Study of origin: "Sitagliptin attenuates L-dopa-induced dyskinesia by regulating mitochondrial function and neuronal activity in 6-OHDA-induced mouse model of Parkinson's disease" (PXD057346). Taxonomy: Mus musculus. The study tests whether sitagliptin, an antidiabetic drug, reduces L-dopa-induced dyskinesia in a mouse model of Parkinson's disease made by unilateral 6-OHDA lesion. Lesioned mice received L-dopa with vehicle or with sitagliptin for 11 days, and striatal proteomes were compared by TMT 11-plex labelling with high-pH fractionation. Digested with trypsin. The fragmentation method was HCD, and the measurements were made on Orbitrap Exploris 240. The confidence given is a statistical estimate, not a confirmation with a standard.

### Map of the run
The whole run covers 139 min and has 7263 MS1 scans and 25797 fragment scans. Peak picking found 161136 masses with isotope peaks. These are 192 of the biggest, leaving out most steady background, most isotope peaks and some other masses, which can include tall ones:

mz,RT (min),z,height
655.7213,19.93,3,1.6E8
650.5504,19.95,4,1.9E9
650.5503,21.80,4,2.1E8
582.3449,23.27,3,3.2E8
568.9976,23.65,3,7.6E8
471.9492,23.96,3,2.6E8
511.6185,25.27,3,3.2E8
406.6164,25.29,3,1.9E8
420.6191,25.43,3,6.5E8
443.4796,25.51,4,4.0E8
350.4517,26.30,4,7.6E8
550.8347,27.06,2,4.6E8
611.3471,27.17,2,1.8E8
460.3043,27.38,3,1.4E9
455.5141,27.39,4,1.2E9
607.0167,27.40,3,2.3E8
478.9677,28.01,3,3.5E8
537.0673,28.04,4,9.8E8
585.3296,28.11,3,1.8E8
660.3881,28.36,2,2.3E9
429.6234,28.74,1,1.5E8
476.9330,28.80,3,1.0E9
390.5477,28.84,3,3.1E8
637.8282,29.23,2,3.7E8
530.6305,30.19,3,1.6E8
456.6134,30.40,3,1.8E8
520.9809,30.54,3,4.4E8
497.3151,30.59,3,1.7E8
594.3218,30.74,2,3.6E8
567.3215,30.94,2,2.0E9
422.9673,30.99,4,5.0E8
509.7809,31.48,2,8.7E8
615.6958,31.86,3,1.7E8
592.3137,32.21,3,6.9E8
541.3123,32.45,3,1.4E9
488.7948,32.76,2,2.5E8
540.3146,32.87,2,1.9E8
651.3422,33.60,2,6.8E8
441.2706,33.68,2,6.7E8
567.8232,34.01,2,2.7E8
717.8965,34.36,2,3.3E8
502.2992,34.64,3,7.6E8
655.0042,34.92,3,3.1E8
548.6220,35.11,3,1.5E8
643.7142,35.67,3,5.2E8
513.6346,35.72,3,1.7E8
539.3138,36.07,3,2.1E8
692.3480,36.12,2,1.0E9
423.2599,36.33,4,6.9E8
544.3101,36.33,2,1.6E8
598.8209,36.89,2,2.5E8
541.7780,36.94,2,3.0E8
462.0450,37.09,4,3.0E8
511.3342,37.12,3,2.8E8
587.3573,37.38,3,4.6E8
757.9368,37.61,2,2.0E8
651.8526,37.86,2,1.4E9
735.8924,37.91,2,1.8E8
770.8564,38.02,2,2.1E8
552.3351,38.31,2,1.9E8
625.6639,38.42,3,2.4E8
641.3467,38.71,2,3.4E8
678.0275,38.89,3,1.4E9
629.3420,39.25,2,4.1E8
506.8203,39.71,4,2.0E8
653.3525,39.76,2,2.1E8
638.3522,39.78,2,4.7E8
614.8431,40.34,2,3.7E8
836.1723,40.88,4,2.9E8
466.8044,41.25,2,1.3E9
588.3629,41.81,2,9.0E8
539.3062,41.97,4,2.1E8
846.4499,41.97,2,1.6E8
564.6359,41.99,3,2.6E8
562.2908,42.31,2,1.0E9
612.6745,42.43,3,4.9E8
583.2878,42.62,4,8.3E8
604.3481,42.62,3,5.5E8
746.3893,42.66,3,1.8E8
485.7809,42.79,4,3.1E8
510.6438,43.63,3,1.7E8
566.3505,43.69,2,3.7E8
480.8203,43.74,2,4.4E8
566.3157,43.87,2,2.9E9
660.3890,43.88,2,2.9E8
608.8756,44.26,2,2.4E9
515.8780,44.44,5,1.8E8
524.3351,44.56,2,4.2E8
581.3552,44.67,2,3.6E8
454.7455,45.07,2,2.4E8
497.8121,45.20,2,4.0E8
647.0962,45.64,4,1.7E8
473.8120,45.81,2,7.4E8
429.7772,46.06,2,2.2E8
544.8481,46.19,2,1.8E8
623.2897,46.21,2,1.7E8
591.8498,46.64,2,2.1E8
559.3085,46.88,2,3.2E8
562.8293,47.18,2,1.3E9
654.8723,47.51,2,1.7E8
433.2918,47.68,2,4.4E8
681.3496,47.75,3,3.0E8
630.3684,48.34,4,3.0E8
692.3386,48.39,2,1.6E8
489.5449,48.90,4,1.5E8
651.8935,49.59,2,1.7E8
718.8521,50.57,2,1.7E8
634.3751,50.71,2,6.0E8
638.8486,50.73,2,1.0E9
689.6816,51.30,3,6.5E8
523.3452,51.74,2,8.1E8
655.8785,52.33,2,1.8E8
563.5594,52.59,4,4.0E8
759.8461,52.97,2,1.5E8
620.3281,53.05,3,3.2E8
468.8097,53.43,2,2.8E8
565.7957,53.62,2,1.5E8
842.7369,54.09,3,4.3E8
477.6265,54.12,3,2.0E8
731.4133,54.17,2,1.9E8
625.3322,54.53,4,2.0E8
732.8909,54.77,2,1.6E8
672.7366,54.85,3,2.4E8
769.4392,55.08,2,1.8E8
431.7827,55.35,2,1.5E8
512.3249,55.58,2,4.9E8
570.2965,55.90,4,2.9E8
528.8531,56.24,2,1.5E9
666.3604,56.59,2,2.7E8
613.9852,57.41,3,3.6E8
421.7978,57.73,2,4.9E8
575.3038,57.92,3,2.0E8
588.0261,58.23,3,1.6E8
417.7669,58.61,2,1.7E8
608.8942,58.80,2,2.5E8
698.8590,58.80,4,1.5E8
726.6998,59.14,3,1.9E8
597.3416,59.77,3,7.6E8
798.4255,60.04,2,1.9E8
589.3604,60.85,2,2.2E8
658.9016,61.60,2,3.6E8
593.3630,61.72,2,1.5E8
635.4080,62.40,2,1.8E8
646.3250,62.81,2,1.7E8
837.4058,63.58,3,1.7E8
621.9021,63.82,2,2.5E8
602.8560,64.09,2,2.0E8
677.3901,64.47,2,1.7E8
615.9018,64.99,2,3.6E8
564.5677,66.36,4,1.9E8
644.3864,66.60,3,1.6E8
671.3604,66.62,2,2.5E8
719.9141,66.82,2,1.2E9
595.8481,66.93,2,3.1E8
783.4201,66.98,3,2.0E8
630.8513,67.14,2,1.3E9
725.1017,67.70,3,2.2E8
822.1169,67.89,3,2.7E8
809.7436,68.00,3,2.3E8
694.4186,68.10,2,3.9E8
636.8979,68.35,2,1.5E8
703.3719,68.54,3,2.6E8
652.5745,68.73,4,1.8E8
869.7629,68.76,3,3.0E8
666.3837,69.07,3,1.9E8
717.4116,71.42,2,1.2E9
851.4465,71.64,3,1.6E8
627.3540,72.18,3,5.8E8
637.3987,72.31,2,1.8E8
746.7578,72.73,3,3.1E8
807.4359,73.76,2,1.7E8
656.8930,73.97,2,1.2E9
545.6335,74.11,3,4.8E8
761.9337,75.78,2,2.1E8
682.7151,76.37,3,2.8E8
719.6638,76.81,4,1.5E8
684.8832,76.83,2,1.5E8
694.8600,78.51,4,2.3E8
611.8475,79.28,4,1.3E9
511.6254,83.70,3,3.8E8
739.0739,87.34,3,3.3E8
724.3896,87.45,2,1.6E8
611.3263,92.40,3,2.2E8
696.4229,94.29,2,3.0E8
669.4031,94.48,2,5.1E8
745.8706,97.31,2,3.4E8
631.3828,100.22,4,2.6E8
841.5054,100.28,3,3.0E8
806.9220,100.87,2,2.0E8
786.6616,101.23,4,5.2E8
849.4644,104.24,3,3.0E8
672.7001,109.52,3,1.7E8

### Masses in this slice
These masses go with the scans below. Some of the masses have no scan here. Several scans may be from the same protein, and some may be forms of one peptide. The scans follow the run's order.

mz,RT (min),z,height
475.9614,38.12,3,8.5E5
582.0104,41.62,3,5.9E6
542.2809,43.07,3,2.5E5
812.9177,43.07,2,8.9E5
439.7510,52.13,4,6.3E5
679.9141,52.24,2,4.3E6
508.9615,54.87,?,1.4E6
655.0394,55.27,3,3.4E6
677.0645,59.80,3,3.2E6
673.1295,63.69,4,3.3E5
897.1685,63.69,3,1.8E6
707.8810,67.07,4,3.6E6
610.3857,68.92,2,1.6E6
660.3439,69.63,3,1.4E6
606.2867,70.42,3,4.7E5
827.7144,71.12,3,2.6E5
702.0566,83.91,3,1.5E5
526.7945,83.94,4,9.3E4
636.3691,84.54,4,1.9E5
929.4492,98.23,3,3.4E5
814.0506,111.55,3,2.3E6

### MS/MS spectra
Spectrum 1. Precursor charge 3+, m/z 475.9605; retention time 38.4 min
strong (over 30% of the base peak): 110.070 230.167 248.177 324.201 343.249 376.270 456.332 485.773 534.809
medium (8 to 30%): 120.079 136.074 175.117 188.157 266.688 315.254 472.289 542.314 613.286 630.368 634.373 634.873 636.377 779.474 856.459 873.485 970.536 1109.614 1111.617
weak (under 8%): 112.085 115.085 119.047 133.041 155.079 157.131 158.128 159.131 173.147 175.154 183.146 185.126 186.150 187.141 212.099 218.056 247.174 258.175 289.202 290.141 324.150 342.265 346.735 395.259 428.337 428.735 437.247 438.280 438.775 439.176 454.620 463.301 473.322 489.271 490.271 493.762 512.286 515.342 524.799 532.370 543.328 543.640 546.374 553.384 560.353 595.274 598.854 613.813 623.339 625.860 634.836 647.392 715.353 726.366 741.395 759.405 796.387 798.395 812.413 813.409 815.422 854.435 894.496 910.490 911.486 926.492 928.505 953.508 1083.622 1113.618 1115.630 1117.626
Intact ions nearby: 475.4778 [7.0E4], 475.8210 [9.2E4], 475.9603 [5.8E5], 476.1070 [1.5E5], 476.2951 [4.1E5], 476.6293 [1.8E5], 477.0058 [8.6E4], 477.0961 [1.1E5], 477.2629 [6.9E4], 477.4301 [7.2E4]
Possible sequences:
1. [+229.1629]-ILPPEDRK[+229.1629]	very high, 99%
What each peak is: 230.167 = whole tag | 456.332 = b2 | 343.249 = b1 | 485.773 = y6^2+ | 324.201 = y3^2+ | 376.270 = y1 | 970.536 = y6 | 315.254 = a1 | 266.688 = y2^2+ | 542.314 = y7^2+ | 856.459 = y5-17 | 630.368 = y3-17 | 779.474 = b5 | 873.485 = y5 | 759.405 = y4-17 | 953.508 = y6-17 | 439.176 = int PPED | 515.342 = y2-17 | 532.370 = y2 | 894.496 = b6 | 1083.622 = y7 | 428.735 = y5-17^2+ | 437.247 = y5^2+ | 428.337 = a2 | 595.274 = int PPEDR | 112.085 = imm R-17 | 258.175 = y2-17^2+ | 553.384 = b3 | 647.392 = y3 | 324.150 = int PPE

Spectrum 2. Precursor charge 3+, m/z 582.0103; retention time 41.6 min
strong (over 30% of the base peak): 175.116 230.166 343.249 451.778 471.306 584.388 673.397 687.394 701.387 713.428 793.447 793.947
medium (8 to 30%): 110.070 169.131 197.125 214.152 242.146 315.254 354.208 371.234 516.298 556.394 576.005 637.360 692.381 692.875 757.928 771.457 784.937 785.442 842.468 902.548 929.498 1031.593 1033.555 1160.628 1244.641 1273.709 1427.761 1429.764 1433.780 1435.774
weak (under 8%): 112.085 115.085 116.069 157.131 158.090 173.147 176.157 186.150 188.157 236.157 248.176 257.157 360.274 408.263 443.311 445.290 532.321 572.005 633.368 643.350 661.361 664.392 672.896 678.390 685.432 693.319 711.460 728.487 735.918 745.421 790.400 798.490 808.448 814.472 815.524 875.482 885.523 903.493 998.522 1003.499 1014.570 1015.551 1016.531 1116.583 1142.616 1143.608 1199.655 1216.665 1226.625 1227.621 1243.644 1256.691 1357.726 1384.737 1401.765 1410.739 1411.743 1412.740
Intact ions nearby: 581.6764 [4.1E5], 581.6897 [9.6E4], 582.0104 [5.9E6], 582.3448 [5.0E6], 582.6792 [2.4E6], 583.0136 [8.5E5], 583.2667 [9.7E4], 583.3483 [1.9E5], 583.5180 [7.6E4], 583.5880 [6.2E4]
Possible sequences:
1. [+229.1629]-LQIEESSK[+229.1629]PVR	very high, 99%
What each peak is: 230.166 = whole tag | 175.116 = y1 | 471.306 = b2 | 687.394 = b8^2+ | 701.387 = y10^2+ | 713.428 = b4 | 584.388 = b3 | 343.249 = b1 | 451.778 = y6^2+ | 1160.628 = y8 | 371.234 = y3 | 354.208 = y3-17 | 842.468 = b5 | 516.298 = y7^2+ | 1273.709 = y9 | 169.131 = int PV-28 | 315.254 = a1 | 637.360 = y9^2+ | 197.125 = int PV | 692.875 = y10-17^2+ | 576.005 = p-18^3+ | 1031.593 = y7 | 902.548 = y6 | 692.381 = y10-18^2+ | 214.152 = int QI-28 | 929.498 = b6 | 556.394 = a3 | 242.146 = int QI | 257.157 = y2-17 | 1016.531 = b7 | 885.523 = y6-17 | 1143.608 = y8-17 | 532.321 = int SSK[+229.1629] | 685.432 = a4 | 814.472 = a5 | 661.361 = int ESSK[+229.1629] | 1401.765 = y10 | 1014.570 = y7-17 | 158.090 = y1-17 | 112.085 = imm R-17 | 678.390 = b8-18^2+ | 443.311 = a2 | 815.524 = y5 | 445.290 = int SK[+229.1629] | 711.460 = y4-17 | 408.263 = y5^2+ | 798.490 = y5-17 | 735.918 = b9^2+ | 998.522 = b7-18 | 1384.737 = y10-17 | 728.487 = y4 | 1256.691 = y9-17 | 1142.616 = y8-18

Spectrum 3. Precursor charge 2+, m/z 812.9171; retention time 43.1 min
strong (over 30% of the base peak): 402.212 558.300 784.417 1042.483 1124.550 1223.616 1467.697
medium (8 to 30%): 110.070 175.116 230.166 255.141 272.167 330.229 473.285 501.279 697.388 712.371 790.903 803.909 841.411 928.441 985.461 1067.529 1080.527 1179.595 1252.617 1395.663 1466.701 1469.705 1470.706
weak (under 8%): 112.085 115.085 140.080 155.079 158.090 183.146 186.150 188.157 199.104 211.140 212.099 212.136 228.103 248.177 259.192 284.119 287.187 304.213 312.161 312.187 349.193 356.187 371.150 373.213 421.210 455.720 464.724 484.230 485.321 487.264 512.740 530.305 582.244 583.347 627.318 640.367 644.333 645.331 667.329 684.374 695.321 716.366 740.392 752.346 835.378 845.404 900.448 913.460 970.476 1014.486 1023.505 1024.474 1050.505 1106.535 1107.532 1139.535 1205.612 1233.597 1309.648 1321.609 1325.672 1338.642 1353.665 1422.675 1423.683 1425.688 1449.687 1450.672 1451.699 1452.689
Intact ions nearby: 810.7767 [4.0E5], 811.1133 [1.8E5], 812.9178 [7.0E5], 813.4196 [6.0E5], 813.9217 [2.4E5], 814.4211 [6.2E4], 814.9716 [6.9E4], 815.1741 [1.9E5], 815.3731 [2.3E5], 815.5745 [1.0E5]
Possible sequences:
1. [+229.1629]-GDVGPGESGGPLTPR	very high, 99%
What each peak is: 402.212 = b2 | 1223.616 = y13 | 1042.483 = b10 | 1124.550 = y12 | 558.300 = b4 | 784.417 = y8 | 230.166 = whole tag | 501.279 = b3 | 1067.529 = y11 | 841.411 = b7 | 255.141 = y2-17 | 803.909 = p-18^2+ | 272.167 = y2 | 712.371 = b6 | 985.461 = b9 | 1252.617 = b12 | 473.285 = a3 | 175.116 = y1 | 928.441 = b8 | 697.388 = y7 | 287.187 = b1 | 583.347 = y5 | 640.367 = y6 | 970.476 = y10 | 356.187 = y3-17 | 1338.642 = y14 | 1107.532 = y12-17 | 1024.474 = b10-18 | 1353.665 = b13 | 183.146 = int PL-28 | 284.119 = int PGE | 913.460 = y9 | 155.079 = int GP | 211.140 = int PL | 1106.535 = y12-18 | 1205.612 = y13-18 | 112.085 = imm R-17 | 1014.486 = a10 | 1321.609 = y14-17 | 373.213 = y3 | 1325.672 = a13 | 1050.505 = y11-17 | 312.187 = int PLT | 158.090 = y1-17 | 212.099 = int GPG | 900.448 = a8 | 1139.535 = b11 | 530.305 = a4 | 259.192 = a1 | 371.150 = int PGES | 684.374 = a6 | 199.104 = int TP

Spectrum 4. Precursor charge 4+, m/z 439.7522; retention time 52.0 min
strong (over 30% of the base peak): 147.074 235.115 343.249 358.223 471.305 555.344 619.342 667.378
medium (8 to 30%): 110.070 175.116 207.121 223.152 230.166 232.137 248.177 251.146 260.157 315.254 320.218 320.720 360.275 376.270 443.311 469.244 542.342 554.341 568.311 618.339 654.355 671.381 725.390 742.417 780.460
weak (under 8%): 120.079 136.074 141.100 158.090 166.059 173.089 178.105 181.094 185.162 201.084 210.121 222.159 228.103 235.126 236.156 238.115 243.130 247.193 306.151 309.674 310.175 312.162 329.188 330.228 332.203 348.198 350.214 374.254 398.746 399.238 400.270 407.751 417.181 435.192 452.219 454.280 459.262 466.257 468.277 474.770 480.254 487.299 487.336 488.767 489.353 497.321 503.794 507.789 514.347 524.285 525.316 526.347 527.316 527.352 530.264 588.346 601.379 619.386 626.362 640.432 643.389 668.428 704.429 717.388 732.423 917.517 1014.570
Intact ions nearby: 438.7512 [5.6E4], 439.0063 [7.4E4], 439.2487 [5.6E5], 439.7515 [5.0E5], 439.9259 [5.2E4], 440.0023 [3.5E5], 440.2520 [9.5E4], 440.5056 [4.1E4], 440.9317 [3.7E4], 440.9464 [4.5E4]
Possible sequences:
1. [+229.1629]-LQAEAPHIVVGT[-18.0106]PGR	high, 90%
What each peak is: 471.305 = b2 | 667.378 = y7 | 343.249 = b1 | 235.115 = int PH | 110.070 = imm H | 230.166 = whole tag | 469.244 = y5 | 780.460 = y8 | 568.311 = y6 | 742.417 = b5 | 542.342 = b3 | 671.381 = b4 | 207.121 = int PH-28 | 223.152 = int HI-28 | 175.116 = y1 | 232.137 = y2 | 725.390 = b5-17 | 315.254 = a1 | 654.355 = b4-17 | 443.311 = a2 | 251.146 = int HI | 488.767 = b7^2+ | 525.316 = b3-17 | 514.347 = a3 | 452.219 = y5-17 | 917.517 = y9 | 329.188 = y3 | 348.198 = int PHI | 312.162 = y3-17 | 459.262 = y9^2+ | 238.115 = int GT[-18.0106]P | 480.254 = b7-17^2+ | 454.280 = b2-17 | 235.126 = y5^2+ | 158.090 = y1-17 | 201.084 = int AE | 306.151 = int APH | 643.389 = a4 | 350.214 = int HIV | 173.089 = int AE-28 | 181.094 = int T[-18.0106]P | 507.789 = y10^2+ | 1014.570 = y10 | 435.192 = int EAPH

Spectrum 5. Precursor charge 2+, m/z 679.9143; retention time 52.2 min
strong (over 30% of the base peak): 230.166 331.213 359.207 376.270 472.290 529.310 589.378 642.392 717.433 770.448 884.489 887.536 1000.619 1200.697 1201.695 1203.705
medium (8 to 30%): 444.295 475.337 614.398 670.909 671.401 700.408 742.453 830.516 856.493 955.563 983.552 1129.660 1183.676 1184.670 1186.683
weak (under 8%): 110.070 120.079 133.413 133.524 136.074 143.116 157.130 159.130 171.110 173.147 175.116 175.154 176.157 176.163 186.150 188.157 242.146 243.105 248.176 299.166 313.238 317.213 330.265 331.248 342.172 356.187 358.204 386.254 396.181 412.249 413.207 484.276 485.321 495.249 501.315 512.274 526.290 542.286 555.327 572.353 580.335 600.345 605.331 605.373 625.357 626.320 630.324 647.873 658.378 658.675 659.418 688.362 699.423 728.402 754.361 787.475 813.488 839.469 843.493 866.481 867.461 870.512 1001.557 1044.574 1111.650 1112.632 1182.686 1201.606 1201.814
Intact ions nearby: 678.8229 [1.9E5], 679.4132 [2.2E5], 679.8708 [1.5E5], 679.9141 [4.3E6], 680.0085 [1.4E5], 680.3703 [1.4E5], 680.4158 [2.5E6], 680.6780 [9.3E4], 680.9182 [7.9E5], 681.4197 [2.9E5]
Possible sequences:
1. [+229.1629]-EIGIQNVK[+229.1629]	very high, 99%
What each peak is: 230.166 = whole tag | 359.207 = b1 | 529.310 = b3 | 376.270 = y1 | 884.489 = b6 | 887.536 = y6 | 642.392 = b4 | 717.433 = y4 | 770.448 = b5 | 589.378 = y3 | 1000.619 = y7 | 472.290 = b2 | 331.213 = a1 | 614.398 = a4 | 983.552 = b7 | 475.337 = y2 | 671.401 = p-17^2+ | 444.295 = a2 | 700.408 = y4-17 | 830.516 = y5 | 742.453 = a5 | 856.493 = a6 | 670.909 = p-18^2+ | 955.563 = a7 | 870.512 = y6-17 | 243.105 = int QN | 699.423 = y4-18 | 572.353 = y3-17 | 413.207 = int GIQN | 501.315 = a3 | 299.166 = int GIQ | 342.172 = int QNV | 171.110 = int IG | 143.116 = int IG-28 | 356.187 = int IQN | 813.488 = y5-17 | 412.249 = int IGIQ | 866.481 = b6-18 | 867.461 = b6-17 | 242.146 = int IQ

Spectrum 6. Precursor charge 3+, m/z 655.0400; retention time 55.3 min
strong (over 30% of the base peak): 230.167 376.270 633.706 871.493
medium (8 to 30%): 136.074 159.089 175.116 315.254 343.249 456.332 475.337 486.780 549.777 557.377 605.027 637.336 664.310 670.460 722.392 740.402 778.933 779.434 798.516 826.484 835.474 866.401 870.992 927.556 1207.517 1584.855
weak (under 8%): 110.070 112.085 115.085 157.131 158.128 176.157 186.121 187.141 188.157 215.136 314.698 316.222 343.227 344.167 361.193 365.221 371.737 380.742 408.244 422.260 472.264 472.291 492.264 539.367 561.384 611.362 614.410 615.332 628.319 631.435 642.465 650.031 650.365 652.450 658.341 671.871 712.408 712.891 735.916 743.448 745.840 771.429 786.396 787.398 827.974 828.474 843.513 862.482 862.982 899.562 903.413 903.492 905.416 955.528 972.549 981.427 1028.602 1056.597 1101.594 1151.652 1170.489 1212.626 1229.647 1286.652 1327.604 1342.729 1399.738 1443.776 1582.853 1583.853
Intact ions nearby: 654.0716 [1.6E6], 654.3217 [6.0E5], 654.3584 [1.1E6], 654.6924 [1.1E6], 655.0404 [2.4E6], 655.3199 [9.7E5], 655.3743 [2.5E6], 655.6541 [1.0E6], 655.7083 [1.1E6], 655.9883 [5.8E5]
Possible sequences:
1. [+229.1629]-IITLQEEM[+15.9949]ERVK[+229.1629]	very high, 99%
What each peak is: 633.706 = p-64^3+ | 230.167 = whole tag | 376.270 = y1 | 343.249 = b1 | 557.377 = b3 | 315.254 = a1 | 670.460 = b4 | 456.332 = b2 | 475.337 = y2 | 798.516 = b5 | 927.556 = b6 | 614.410 = y3-17 | 743.448 = y4-17 | 316.222 = y3^2+ | 1056.597 = b7 | 1443.776 = y10-64 | 1101.594 = y7-64 | 1229.647 = y8-64 | 539.367 = b3-18 | 1342.729 = y9-64 | 380.742 = y4^2+ | 652.450 = b4-18 | 1028.602 = a7 | 112.085 = imm R-17 | 843.513 = y5-64 | 899.562 = a6 | 631.435 = y3 | 972.549 = y6-64 | 642.465 = a4 | 371.737 = y4-18^2+

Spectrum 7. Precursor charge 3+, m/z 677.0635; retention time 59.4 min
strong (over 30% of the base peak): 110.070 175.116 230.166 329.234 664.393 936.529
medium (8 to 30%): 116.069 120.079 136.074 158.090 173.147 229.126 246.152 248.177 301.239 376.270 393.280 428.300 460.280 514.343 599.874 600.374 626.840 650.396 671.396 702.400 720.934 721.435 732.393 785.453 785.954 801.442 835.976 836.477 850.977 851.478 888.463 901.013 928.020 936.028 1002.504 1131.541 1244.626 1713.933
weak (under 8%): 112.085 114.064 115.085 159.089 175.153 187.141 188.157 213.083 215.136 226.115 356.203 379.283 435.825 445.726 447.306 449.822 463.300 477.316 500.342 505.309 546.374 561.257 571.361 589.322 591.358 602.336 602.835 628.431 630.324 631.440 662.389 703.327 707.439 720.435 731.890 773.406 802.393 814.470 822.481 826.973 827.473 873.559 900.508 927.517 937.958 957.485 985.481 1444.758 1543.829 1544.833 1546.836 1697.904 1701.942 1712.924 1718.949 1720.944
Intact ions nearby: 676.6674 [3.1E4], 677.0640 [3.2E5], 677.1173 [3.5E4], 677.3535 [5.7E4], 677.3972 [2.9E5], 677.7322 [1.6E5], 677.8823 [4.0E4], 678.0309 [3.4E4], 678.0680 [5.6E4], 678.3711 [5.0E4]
Possible sequences:
1. [+229.1629]-VVK[+229.1629]LENGEIETIAR	very high, 99%
What each peak is: 230.166 = whole tag | 664.393 = b8^2+ | 175.116 = y1 | 329.234 = b1 | 785.954 = b10^2+ isotope | 1002.504 = y9 | 851.478 = y13^2+ isotope | 460.280 = y4 | 785.453 = b10^2+ | 721.435 = b9^2+ isotope | 1131.541 = y10 | 301.239 = a1 | 1244.626 = y11 | 514.343 = b5^2+ | 836.477 = b11^2+ isotope | 393.280 = b3^2+ | 888.463 = y8 | 229.126 = y2-17 | 720.934 = b9^2+ | 702.400 = y6 | 850.977 = y13^2+ | 600.374 = b7^2+ isotope | 599.874 = b7^2+ | 158.090 = y1-17 | 428.300 = b2 | 801.442 = y12^2+ | 246.152 = y2 | 835.976 = b11^2+ | 571.361 = b6^2+ | 827.473 = b11-18^2+ isotope | 589.322 = y5 | 112.085 = imm R-17 | 826.973 = b11-18^2+ | 449.822 = b4^2+ | 985.481 = y9-17 | 591.358 = b7-17^2+

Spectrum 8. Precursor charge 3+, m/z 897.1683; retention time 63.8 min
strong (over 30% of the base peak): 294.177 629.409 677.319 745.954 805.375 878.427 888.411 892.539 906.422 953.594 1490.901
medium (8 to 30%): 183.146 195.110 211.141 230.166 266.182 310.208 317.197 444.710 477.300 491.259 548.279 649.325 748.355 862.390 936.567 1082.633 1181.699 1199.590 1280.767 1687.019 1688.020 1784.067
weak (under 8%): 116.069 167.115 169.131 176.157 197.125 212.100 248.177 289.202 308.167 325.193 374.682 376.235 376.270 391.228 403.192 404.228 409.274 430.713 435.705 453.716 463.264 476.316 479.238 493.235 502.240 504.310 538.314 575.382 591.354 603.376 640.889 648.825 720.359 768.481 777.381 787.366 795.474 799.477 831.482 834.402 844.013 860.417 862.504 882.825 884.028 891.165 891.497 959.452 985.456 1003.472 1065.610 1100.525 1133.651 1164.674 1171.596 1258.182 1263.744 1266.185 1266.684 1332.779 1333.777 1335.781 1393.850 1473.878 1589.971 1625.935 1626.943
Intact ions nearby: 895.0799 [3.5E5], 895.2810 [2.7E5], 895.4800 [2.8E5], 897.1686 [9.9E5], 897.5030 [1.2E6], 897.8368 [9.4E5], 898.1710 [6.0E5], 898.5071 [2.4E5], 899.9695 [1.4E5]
Possible sequences:
1. [+229.1629]-SSSGEAGTPPVPIVVEPARPGVK[+229.1629]	very high, 99%
What each peak is: 906.422 = b8 | 1490.901 = y12 | 745.954 = y12^2+ | 677.319 = b5 | 805.375 = b7 | 888.411 = b8-18 | 953.594 = y7 | 629.409 = y4 | 878.427 = a8 | 294.177 = int PPV | 892.539 = y15^2+ | 748.355 = b6 | 230.166 = whole tag | 1181.699 = y9 | 477.300 = y7^2+ | 1280.767 = y10 | 936.567 = y7-17 | 1199.590 = b11 | 1082.633 = y8 | 211.141 = int PI | 649.325 = a5 | 1784.067 = y15 | 183.146 = int PI-28 | 1688.020 = y14 isotope | 310.208 = int VPI | 1687.019 = y14 | 491.259 = b3 | 195.110 = int PP | 317.197 = b1 | 548.279 = b4 | 376.270 = y1 | 1171.596 = a11 | 1393.850 = y11 | 504.310 = int PPVPI | 404.228 = b2 | 844.013 = y14^2+ | 1589.971 = y13 | 169.131 = int PV-28 | 891.497 = p-17^3+ | 1473.878 = y12-17 | 1065.610 = y8-17 | 538.314 = int PIVVE | 720.359 = a6 | 603.376 = int PPVPIV | 391.228 = int PPVP | 640.889 = y10^2+ | 167.115 = int PP-28 | 768.481 = y5-17 | 884.028 = y15-17^2+ | 409.274 = int VPIV | 463.264 = a3 | 289.202 = a1 | 197.125 = int PV | 376.235 = a2 | 1164.674 = y9-17 | 591.354 = y9^2+ | 985.456 = b9-18 | 1003.472 = b9 | 777.381 = a7 | 787.366 = b7-18 | 325.193 = int PAR | 1100.525 = b10 | 1263.744 = y10-17 | 891.165 = p-18^3+

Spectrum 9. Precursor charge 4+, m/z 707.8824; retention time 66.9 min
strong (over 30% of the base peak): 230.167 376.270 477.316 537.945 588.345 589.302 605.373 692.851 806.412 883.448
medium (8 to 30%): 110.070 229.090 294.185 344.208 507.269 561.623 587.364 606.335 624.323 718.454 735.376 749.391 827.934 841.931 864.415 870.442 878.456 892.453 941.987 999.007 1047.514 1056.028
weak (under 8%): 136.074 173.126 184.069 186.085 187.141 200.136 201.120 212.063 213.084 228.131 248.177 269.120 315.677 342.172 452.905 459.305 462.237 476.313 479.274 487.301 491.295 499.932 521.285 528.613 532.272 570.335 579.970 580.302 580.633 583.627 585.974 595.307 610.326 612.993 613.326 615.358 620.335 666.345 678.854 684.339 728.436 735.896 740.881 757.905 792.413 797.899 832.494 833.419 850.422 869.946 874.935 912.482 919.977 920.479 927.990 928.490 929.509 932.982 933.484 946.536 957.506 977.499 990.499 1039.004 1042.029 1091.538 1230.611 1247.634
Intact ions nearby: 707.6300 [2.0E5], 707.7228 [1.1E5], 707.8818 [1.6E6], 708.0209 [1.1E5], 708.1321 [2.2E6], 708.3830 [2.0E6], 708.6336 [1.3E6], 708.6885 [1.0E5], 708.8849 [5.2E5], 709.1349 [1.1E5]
Possible sequences:
1. [+229.1629]-NYVEELNRHLNATVNNLQTK[+229.1629]	very high, 99%
What each peak is: 477.316 = y2 | 605.373 = y3 | 376.270 = y1 | 692.851 = b9^2+ | 537.945 = b11^3+ | 883.448 = b13-18^2+ | 806.412 = b11^2+ | 588.345 = y3-17 | 230.167 = whole tag | 892.453 = b13^2+ | 999.007 = b15^2+ | 749.391 = b10^2+ | 841.931 = b12^2+ | 561.623 = b12^3+ | 624.323 = b8^2+ | 507.269 = b2 | 1056.028 = b16^2+ | 864.415 = b5 | 735.376 = b4 | 718.454 = y4 | 110.070 = imm H | 606.335 = b3 | 587.364 = y3-18 | 941.987 = b14^2+ | 1047.514 = b16-17^2+ | 344.208 = b1 | 229.090 = int NN | 294.185 = y3-18^2+ | 684.339 = b9-17^2+ | 595.307 = b13^3+ | 977.499 = b6 | 797.899 = b11-17^2+ | 832.494 = y5 | 666.345 = b15^3+ | 499.932 = b10^3+ | 200.136 = int LN-28 | 946.536 = y6 | 459.305 = y2-18 | 479.274 = a2 | 173.126 = int TV-28 | 462.237 = b9^3+ | 990.499 = b15-17^2+ | 929.509 = y6-17 | 933.484 = b14-18^2+ isotope | 228.131 = int LN | 1230.611 = b8-17 | 1091.538 = b7 | 740.881 = b10-17^2+ | 833.419 = b12-17^2+ | 1247.634 = b8 | 342.172 = int NNL | 521.285 = int LNRH | 136.074 = imm Y | 932.982 = b14-18^2+ | 201.120 = int TV | 186.085 = int NA

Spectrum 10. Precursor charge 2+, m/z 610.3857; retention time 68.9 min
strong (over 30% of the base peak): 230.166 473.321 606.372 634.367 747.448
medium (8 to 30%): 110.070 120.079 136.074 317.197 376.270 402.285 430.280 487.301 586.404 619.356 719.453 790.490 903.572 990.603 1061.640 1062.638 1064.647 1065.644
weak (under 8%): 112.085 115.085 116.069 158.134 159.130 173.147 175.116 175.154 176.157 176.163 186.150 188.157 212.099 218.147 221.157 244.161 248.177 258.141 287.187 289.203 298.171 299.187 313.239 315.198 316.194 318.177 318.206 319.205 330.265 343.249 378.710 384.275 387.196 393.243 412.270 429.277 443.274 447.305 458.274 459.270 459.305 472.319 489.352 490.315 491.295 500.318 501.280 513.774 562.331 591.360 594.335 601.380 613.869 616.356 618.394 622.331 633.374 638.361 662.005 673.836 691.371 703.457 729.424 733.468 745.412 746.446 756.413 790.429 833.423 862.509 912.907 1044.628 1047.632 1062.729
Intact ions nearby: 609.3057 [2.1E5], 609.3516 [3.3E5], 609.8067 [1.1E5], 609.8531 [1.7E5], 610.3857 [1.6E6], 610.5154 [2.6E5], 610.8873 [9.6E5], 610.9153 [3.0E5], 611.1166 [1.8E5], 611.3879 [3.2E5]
Possible sequences:
1. [+229.1629]-SIGFLPK[+229.1629]	very high, 99%
What each peak is: 473.321 = y2 | 634.367 = b4 | 230.166 = whole tag | 747.448 = b5 | 606.372 = a4 | 317.197 = b1 | 487.301 = b3 | 376.270 = y1 | 790.490 = y5 | 586.404 = y3 | 719.453 = a5 | 430.280 = b2 | 402.285 = a2 | 120.079 = imm F | 903.572 = y6 | 289.203 = a1 | 318.177 = int IGF | 733.468 = y4 | 601.380 = p-18^2+ | 412.270 = b2-18 | 616.356 = b4-18 | 459.305 = a3

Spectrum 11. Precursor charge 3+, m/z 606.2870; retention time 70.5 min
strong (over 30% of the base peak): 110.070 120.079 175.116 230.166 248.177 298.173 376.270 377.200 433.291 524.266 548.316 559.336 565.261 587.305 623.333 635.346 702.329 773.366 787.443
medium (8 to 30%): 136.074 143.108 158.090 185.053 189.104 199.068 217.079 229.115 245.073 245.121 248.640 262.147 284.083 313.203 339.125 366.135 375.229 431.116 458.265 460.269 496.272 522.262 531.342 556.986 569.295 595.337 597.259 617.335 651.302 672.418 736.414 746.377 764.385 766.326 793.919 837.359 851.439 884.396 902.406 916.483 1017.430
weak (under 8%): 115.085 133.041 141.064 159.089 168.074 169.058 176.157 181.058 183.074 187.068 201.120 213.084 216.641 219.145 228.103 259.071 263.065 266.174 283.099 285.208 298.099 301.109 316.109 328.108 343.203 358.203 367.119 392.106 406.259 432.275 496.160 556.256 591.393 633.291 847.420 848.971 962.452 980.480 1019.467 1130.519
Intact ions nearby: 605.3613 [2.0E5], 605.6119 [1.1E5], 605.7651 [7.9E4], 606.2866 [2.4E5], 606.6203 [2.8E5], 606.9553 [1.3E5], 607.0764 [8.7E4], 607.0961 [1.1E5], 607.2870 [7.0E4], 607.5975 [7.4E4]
Possible sequences:
1. [+229.1629]-M[+15.9949]FVLDEADEM[+15.9949]LSR	very high, 99%
What each peak is: 524.266 = b2 | 623.333 = b3 | 120.079 = imm F | 377.200 = b1 | 230.166 = whole tag | 702.329 = y6-64 | 787.443 = b5-64 | 559.336 = b3-64 | 587.305 = y5-64 | 773.366 = y7-64 | 175.116 = y1 | 851.439 = b5 | 460.269 = b2-64 | 458.265 = y4-64 | 1017.430 = y9-64 | 902.406 = y8-64 | 262.147 = y2 | 766.326 = y6 | 496.272 = a2 | 375.229 = y3 | 736.414 = b4 | 672.418 = b4-64 | 595.337 = a3 | 651.302 = y5 | 837.359 = y7 | 245.121 = y2-17 | 522.262 = y4 | 916.483 = b6-64 | 158.090 = y1-17 | 980.480 = b6 | 1130.519 = y10-64 | 633.291 = y5-18 | 298.099 = int DEA-18 | 358.203 = y3-17 | 392.106 = int DEM[+15.9949] | 316.109 = int DEA

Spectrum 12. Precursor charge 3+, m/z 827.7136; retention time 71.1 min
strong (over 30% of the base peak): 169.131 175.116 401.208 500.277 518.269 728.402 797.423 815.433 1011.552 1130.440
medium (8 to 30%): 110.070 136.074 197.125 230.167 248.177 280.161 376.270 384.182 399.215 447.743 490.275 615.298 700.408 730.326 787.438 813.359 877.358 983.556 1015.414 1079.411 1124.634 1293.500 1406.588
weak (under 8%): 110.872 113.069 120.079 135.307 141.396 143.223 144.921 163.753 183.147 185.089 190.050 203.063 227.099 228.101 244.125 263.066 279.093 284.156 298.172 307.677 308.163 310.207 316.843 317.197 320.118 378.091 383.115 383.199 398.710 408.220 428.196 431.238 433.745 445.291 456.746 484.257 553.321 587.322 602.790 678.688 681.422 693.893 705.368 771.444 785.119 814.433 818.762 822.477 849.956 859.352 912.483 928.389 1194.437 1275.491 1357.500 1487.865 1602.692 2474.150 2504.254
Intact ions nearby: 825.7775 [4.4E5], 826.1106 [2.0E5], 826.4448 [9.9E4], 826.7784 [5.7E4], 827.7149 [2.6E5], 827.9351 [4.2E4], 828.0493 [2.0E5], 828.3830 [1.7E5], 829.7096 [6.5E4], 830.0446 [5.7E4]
Possible sequences:
1. [+229.1629]-SGGSPLSPVIYDSDM[+15.9949]DDVPER	very high, 99%
What each peak is: 815.433 = b7 | 401.208 = y3 | 518.269 = b4 | 797.423 = b7-18 | 500.277 = y4 | 728.402 = b6 | 175.116 = y1 | 169.131 = int PV-28 | 1011.552 = b9 | 1130.440 = y10-64 | 1293.500 = y11-64 | 615.298 = y5 | 230.167 = whole tag | 1015.414 = y9-64 | 787.438 = a7 | 197.125 = int PV | 813.359 = y7-64 | 136.074 = imm Y | 700.408 = a6 | 983.556 = a9 | 384.182 = y3-17 | 490.275 = a4 | 1406.588 = y12-64 | 1079.411 = y9 | 877.358 = y7 | 1124.634 = b10 | 280.161 = int SPL-18 | 730.326 = y6 | 928.389 = y8-64 | 185.089 = int SP | 378.091 = int DM[+15.9949]D | 1194.437 = y10 | 227.099 = int PE | 310.207 = int PVI | 263.066 = int DM[+15.9949] | 298.172 = int SPL | 1357.500 = y11 | 431.238 = b3 | 383.199 = y3-18 | 279.093 = int YD | 203.063 = int DS | 317.197 = b1 | 912.483 = b8 | 284.156 = int SPV | 859.352 = y7-18

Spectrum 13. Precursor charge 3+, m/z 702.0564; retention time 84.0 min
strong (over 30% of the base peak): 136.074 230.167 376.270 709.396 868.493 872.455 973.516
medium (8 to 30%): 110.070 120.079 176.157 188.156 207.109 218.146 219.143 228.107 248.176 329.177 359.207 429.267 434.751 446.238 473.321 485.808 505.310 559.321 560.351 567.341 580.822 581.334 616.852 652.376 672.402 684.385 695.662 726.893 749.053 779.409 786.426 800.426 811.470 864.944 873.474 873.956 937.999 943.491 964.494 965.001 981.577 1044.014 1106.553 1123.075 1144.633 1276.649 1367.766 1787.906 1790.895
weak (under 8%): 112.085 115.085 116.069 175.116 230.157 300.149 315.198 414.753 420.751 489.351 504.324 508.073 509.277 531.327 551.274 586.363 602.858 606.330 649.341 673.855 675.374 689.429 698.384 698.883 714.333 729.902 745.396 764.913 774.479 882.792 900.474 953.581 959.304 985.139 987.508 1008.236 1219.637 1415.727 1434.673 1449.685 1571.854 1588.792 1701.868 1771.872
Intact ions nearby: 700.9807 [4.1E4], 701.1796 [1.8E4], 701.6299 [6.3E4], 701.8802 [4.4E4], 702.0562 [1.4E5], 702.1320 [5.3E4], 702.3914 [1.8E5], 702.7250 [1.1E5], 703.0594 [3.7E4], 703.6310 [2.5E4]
Possible sequences:
1. [+229.1629]-ESLLRGIYAYGFEK[+229.1629]	very high, 99%
What each peak is: 230.167 = whole tag | 376.270 = y1 | 868.493 = b6-17 | 136.074 = imm Y | 709.396 = y4 | 872.455 = y5 | 505.310 = y2 | 981.577 = b7-17 | 873.474 = y13^2+ | 120.079 = imm F | 559.321 = b3 | 943.491 = y6 | 726.893 = b11^2+ | 616.852 = b9^2+ | 864.944 = b13^2+ | 1106.553 = y7 | 434.751 = b6-17^2+ | 811.470 = b5-17 | 672.402 = b4 | 359.207 = b1 | 1144.633 = b8-17 | 446.238 = b2 | 652.376 = y3 | 1276.649 = y9 | 800.426 = b12^2+ | 581.334 = b8^2+ | 764.913 = y11-17^2+ | 414.753 = b5^2+ | 1415.727 = y10-17 | 112.085 = imm R-17 | 698.883 = b10^2+ isotope | 531.327 = a3 | 698.384 = b10^2+ | 1219.637 = y8

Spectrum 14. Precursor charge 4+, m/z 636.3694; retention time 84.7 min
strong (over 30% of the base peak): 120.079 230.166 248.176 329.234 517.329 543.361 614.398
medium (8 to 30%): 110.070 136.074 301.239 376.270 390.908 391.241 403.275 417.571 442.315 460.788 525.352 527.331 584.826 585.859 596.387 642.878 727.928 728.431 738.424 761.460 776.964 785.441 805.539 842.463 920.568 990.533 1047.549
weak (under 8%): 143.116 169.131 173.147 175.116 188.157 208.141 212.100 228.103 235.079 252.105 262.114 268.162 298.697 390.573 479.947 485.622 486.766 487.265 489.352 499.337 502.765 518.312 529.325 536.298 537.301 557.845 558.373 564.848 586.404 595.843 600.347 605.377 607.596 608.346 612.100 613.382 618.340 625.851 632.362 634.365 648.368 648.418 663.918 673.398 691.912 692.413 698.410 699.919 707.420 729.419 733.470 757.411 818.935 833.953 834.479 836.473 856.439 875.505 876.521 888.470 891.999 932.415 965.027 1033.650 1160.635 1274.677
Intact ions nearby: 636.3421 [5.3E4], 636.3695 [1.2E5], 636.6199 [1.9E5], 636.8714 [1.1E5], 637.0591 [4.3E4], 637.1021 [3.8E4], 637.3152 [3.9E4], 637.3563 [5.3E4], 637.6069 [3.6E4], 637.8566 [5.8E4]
Possible sequences: none found

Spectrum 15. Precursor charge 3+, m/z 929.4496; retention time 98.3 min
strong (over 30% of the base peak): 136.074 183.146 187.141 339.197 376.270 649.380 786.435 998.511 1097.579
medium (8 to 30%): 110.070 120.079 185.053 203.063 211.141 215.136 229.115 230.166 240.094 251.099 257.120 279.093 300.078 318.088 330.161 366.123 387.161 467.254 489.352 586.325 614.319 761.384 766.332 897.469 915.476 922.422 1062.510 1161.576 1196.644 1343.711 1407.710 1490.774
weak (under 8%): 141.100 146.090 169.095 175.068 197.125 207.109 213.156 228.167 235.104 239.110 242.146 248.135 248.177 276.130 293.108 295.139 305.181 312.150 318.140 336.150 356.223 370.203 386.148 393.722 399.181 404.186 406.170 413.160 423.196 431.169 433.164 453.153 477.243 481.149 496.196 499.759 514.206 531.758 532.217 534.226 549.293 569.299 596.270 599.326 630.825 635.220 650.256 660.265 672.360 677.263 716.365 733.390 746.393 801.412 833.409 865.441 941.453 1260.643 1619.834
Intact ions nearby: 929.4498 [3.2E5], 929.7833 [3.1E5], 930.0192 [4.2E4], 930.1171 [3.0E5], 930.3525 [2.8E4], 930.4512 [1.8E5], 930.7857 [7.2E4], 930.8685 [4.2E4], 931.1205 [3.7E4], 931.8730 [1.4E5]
Possible sequences:
1. TLDSDYAPLQQFFVVM[+15.9949]EHC[+57.0215]LK[+229.1629]	very high, 99%
What each peak is: 187.141 = a2 | 786.435 = y4 | 649.380 = y3 | 136.074 = imm Y | 998.511 = y6-64 | 1097.579 = y7-64 | 339.197 = int PLQ | 376.270 = y1 | 183.146 = int PL-28 | 915.476 = y5 | 1196.644 = y8-64 | 215.136 = b2 | 489.352 = y2 | 211.141 = int PL | 230.166 = whole tag | 1343.711 = y9-64 | 120.079 = imm F | 318.088 = int DSD | 300.078 = int DSD-18 | 467.254 = int PLQQ | 1062.510 = y6 | 1161.576 = y7 | 330.161 = b3 | 614.319 = int PLQQF | 257.120 = int QQ | 1490.774 = y10-64 | 761.384 = int PLQQFF | 366.123 = int SDY | 203.063 = int DS | 110.070 = imm H | 229.115 = int LD | 251.099 = int DY-28 | 897.469 = y5-18 | 279.093 = int DY | 185.053 = int DS-18 | 1407.710 = y9 | 514.206 = b5-18 | 242.146 = int LQ | 423.196 = int QFF | 431.169 = int LDSD | 276.130 = int QF | 481.149 = int DSDY | 235.104 = int YA | 404.186 = int QQF | 169.095 = int AP | 295.139 = int FF | 207.109 = int YA-28 | 393.722 = y4^2+ | 197.125 = b2-18 | 532.217 = b5 | 312.150 = b3-18 | 399.181 = b4-18 | 531.758 = y6^2+ | 141.100 = int AP-28 | 248.135 = int QF-28 | 499.759 = y6-64^2+ | 630.825 = y8^2+ | 1260.643 = y8 | 833.409 = y11-17^2+ | 175.068 = int DS-28 | 370.203 = int LQQ | 677.263 = b6-18

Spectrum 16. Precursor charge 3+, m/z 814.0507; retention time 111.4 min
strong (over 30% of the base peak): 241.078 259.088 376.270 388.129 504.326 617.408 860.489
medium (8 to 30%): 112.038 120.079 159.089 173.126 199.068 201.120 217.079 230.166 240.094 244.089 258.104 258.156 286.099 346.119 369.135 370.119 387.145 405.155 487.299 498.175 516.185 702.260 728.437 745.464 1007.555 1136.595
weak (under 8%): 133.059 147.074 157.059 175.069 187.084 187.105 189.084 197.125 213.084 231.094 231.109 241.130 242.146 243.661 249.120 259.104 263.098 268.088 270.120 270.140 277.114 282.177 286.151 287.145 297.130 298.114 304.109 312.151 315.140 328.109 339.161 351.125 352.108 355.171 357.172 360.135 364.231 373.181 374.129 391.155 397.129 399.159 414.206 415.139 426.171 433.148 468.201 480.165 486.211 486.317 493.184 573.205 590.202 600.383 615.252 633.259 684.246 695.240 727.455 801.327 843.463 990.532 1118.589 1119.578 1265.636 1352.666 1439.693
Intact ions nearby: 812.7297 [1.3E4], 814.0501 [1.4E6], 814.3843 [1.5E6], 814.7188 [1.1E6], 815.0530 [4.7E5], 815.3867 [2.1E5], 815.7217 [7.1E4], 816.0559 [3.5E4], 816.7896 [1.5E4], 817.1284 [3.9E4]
Possible sequences:
1. [+42.0106]-SEEQWVSLSSEEFDQLQK[+229.1629]	very high, 99%
What each peak is: 504.326 = y2 | 241.078 = b2-18 | 376.270 = y1 | 617.408 = y3 | 259.088 = b2 | 388.129 = b3 | 860.489 = y5 | 120.079 = imm F | 745.464 = y4 | 728.437 = y4-17 | 702.260 = b5 | 230.166 = whole tag | 258.104 = int EQ | 516.185 = b4 | 487.299 = y2-17 | 1007.555 = y6 | 240.094 = int EQ-18 | 369.135 = int EEQ-18 | 387.145 = int EEQ | 173.126 = int SL-28 | 199.068 = int SE-18 | 159.089 = imm W | 201.120 = int SL | 217.079 = int SE | 1136.595 = y7 | 498.175 = b4-18 | 370.119 = b3-18 | 258.156 = int WV-28 | 286.099 = int SSE-18 | 244.089 = int DQ | 346.119 = int SEE | 147.074 = int SS-28 | 486.317 = y2-18 | 263.098 = int FD | 433.148 = int SSEE | 391.155 = int FDQ | 287.145 = int QW-28 | 843.463 = y5-17 | 259.104 = int EF-18 | 1439.693 = y10 | 286.151 = int WV | 231.094 = a2 | 157.059 = int SS-18 | 304.109 = int SSE | 315.140 = int QW | 357.172 = int DQL | 355.171 = int WVS-18 | 1352.666 = y9 | 175.069 = int SS | 727.455 = y4-18 | 373.181 = int WVS | 328.109 = int SEE-18 | 1265.636 = y8 | 187.105 = int VS | 189.084 = int SE-28 | 1119.578 = y7-17 | 360.135 = a3 | 801.327 = b6 | 493.184 = int SEEF | 684.246 = b5-18 | 1118.589 = y7-18 | 414.206 = int QWV | 249.120 = int EF-28 | 990.532 = y6-17 | 277.114 = int EF | 242.146 = int QL | 600.383 = y3-17

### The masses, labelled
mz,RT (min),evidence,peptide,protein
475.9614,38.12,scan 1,[+229.1629]-ILPPEDRK[+229.1629],Ndufaf4
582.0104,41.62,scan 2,[+229.1629]-LQIEESSK[+229.1629]PVR,Gtf2f2
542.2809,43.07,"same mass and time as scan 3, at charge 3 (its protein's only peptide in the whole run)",[+229.1629]-GDVGPGESGGPLTPR,Erf (rests on one peptide)
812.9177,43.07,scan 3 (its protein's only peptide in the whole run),[+229.1629]-GDVGPGESGGPLTPR,Erf (rests on one peptide)
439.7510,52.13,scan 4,[+229.1629]-LQAEAPHIVVGT[-18.0106]PGR,Eif4a2
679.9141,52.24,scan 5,[+229.1629]-EIGIQNVK[+229.1629],Gtf2f2
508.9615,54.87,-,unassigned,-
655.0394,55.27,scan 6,[+229.1629]-IITLQEEM[+15.9949]ERVK[+229.1629],Rufy3
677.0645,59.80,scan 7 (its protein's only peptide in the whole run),[+229.1629]-VVK[+229.1629]LENGEIETIAR,Apmap (rests on one peptide)
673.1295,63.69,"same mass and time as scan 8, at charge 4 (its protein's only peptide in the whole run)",[+229.1629]-SSSGEAGTPPVPIVVEPARPGVK[+229.1629],Mast1 (rests on one peptide)
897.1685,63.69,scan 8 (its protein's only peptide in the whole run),[+229.1629]-SSSGEAGTPPVPIVVEPARPGVK[+229.1629],Mast1 (rests on one peptide)
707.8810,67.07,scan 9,[+229.1629]-NYVEELNRHLNATVNNLQTK[+229.1629],Rufy3
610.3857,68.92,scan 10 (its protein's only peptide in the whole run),[+229.1629]-SIGFLPK[+229.1629],Gtf3c1 (rests on one peptide)
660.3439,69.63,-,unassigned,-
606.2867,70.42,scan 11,[+229.1629]-M[+15.9949]FVLDEADEM[+15.9949]LSR,Eif4a2 (or a close relative)
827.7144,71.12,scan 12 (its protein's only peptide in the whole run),[+229.1629]-SGGSPLSPVIYDSDM[+15.9949]DDVPER,Sez6l2 (rests on one peptide)
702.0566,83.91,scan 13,[+229.1629]-ESLLRGIYAYGFEK[+229.1629],Eif4a2 (or a close relative)
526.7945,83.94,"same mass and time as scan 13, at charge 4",[+229.1629]-ESLLRGIYAYGFEK[+229.1629],Eif4a2 (or a close relative)
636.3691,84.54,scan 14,unassigned,-
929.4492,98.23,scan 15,TLDSDYAPLQQFFVVM[+15.9949]EHC[+57.0215]LK[+229.1629],Rufy3
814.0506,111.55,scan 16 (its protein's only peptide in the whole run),[+42.0106]-SEEQWVSLSSEEFDQLQK[+229.1629],Dgkg (rests on one peptide)

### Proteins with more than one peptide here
- Scans 2 and 5: 2 peptides of General transcription factor IIF subunit 2 (Gtf2f2, Q8R0A0). These scans cover residues 130-140 and 219-226 of its 249 residues.
- Scans 4, 11 and 13: 3 peptides of Eukaryotic initiation factor 4A-II (Eif4a2, P10630). These scans cover residues 42-55, 148-162 and 179-191 of its 407 residues. 2 of the peptides could also come from a close relative.
- Scans 6, 9 and 15: 3 peptides of Protein RUFY3 (Rufy3, Q9D394). These scans cover residues 93-113, 265-284 and 306-317 of its 469 residues.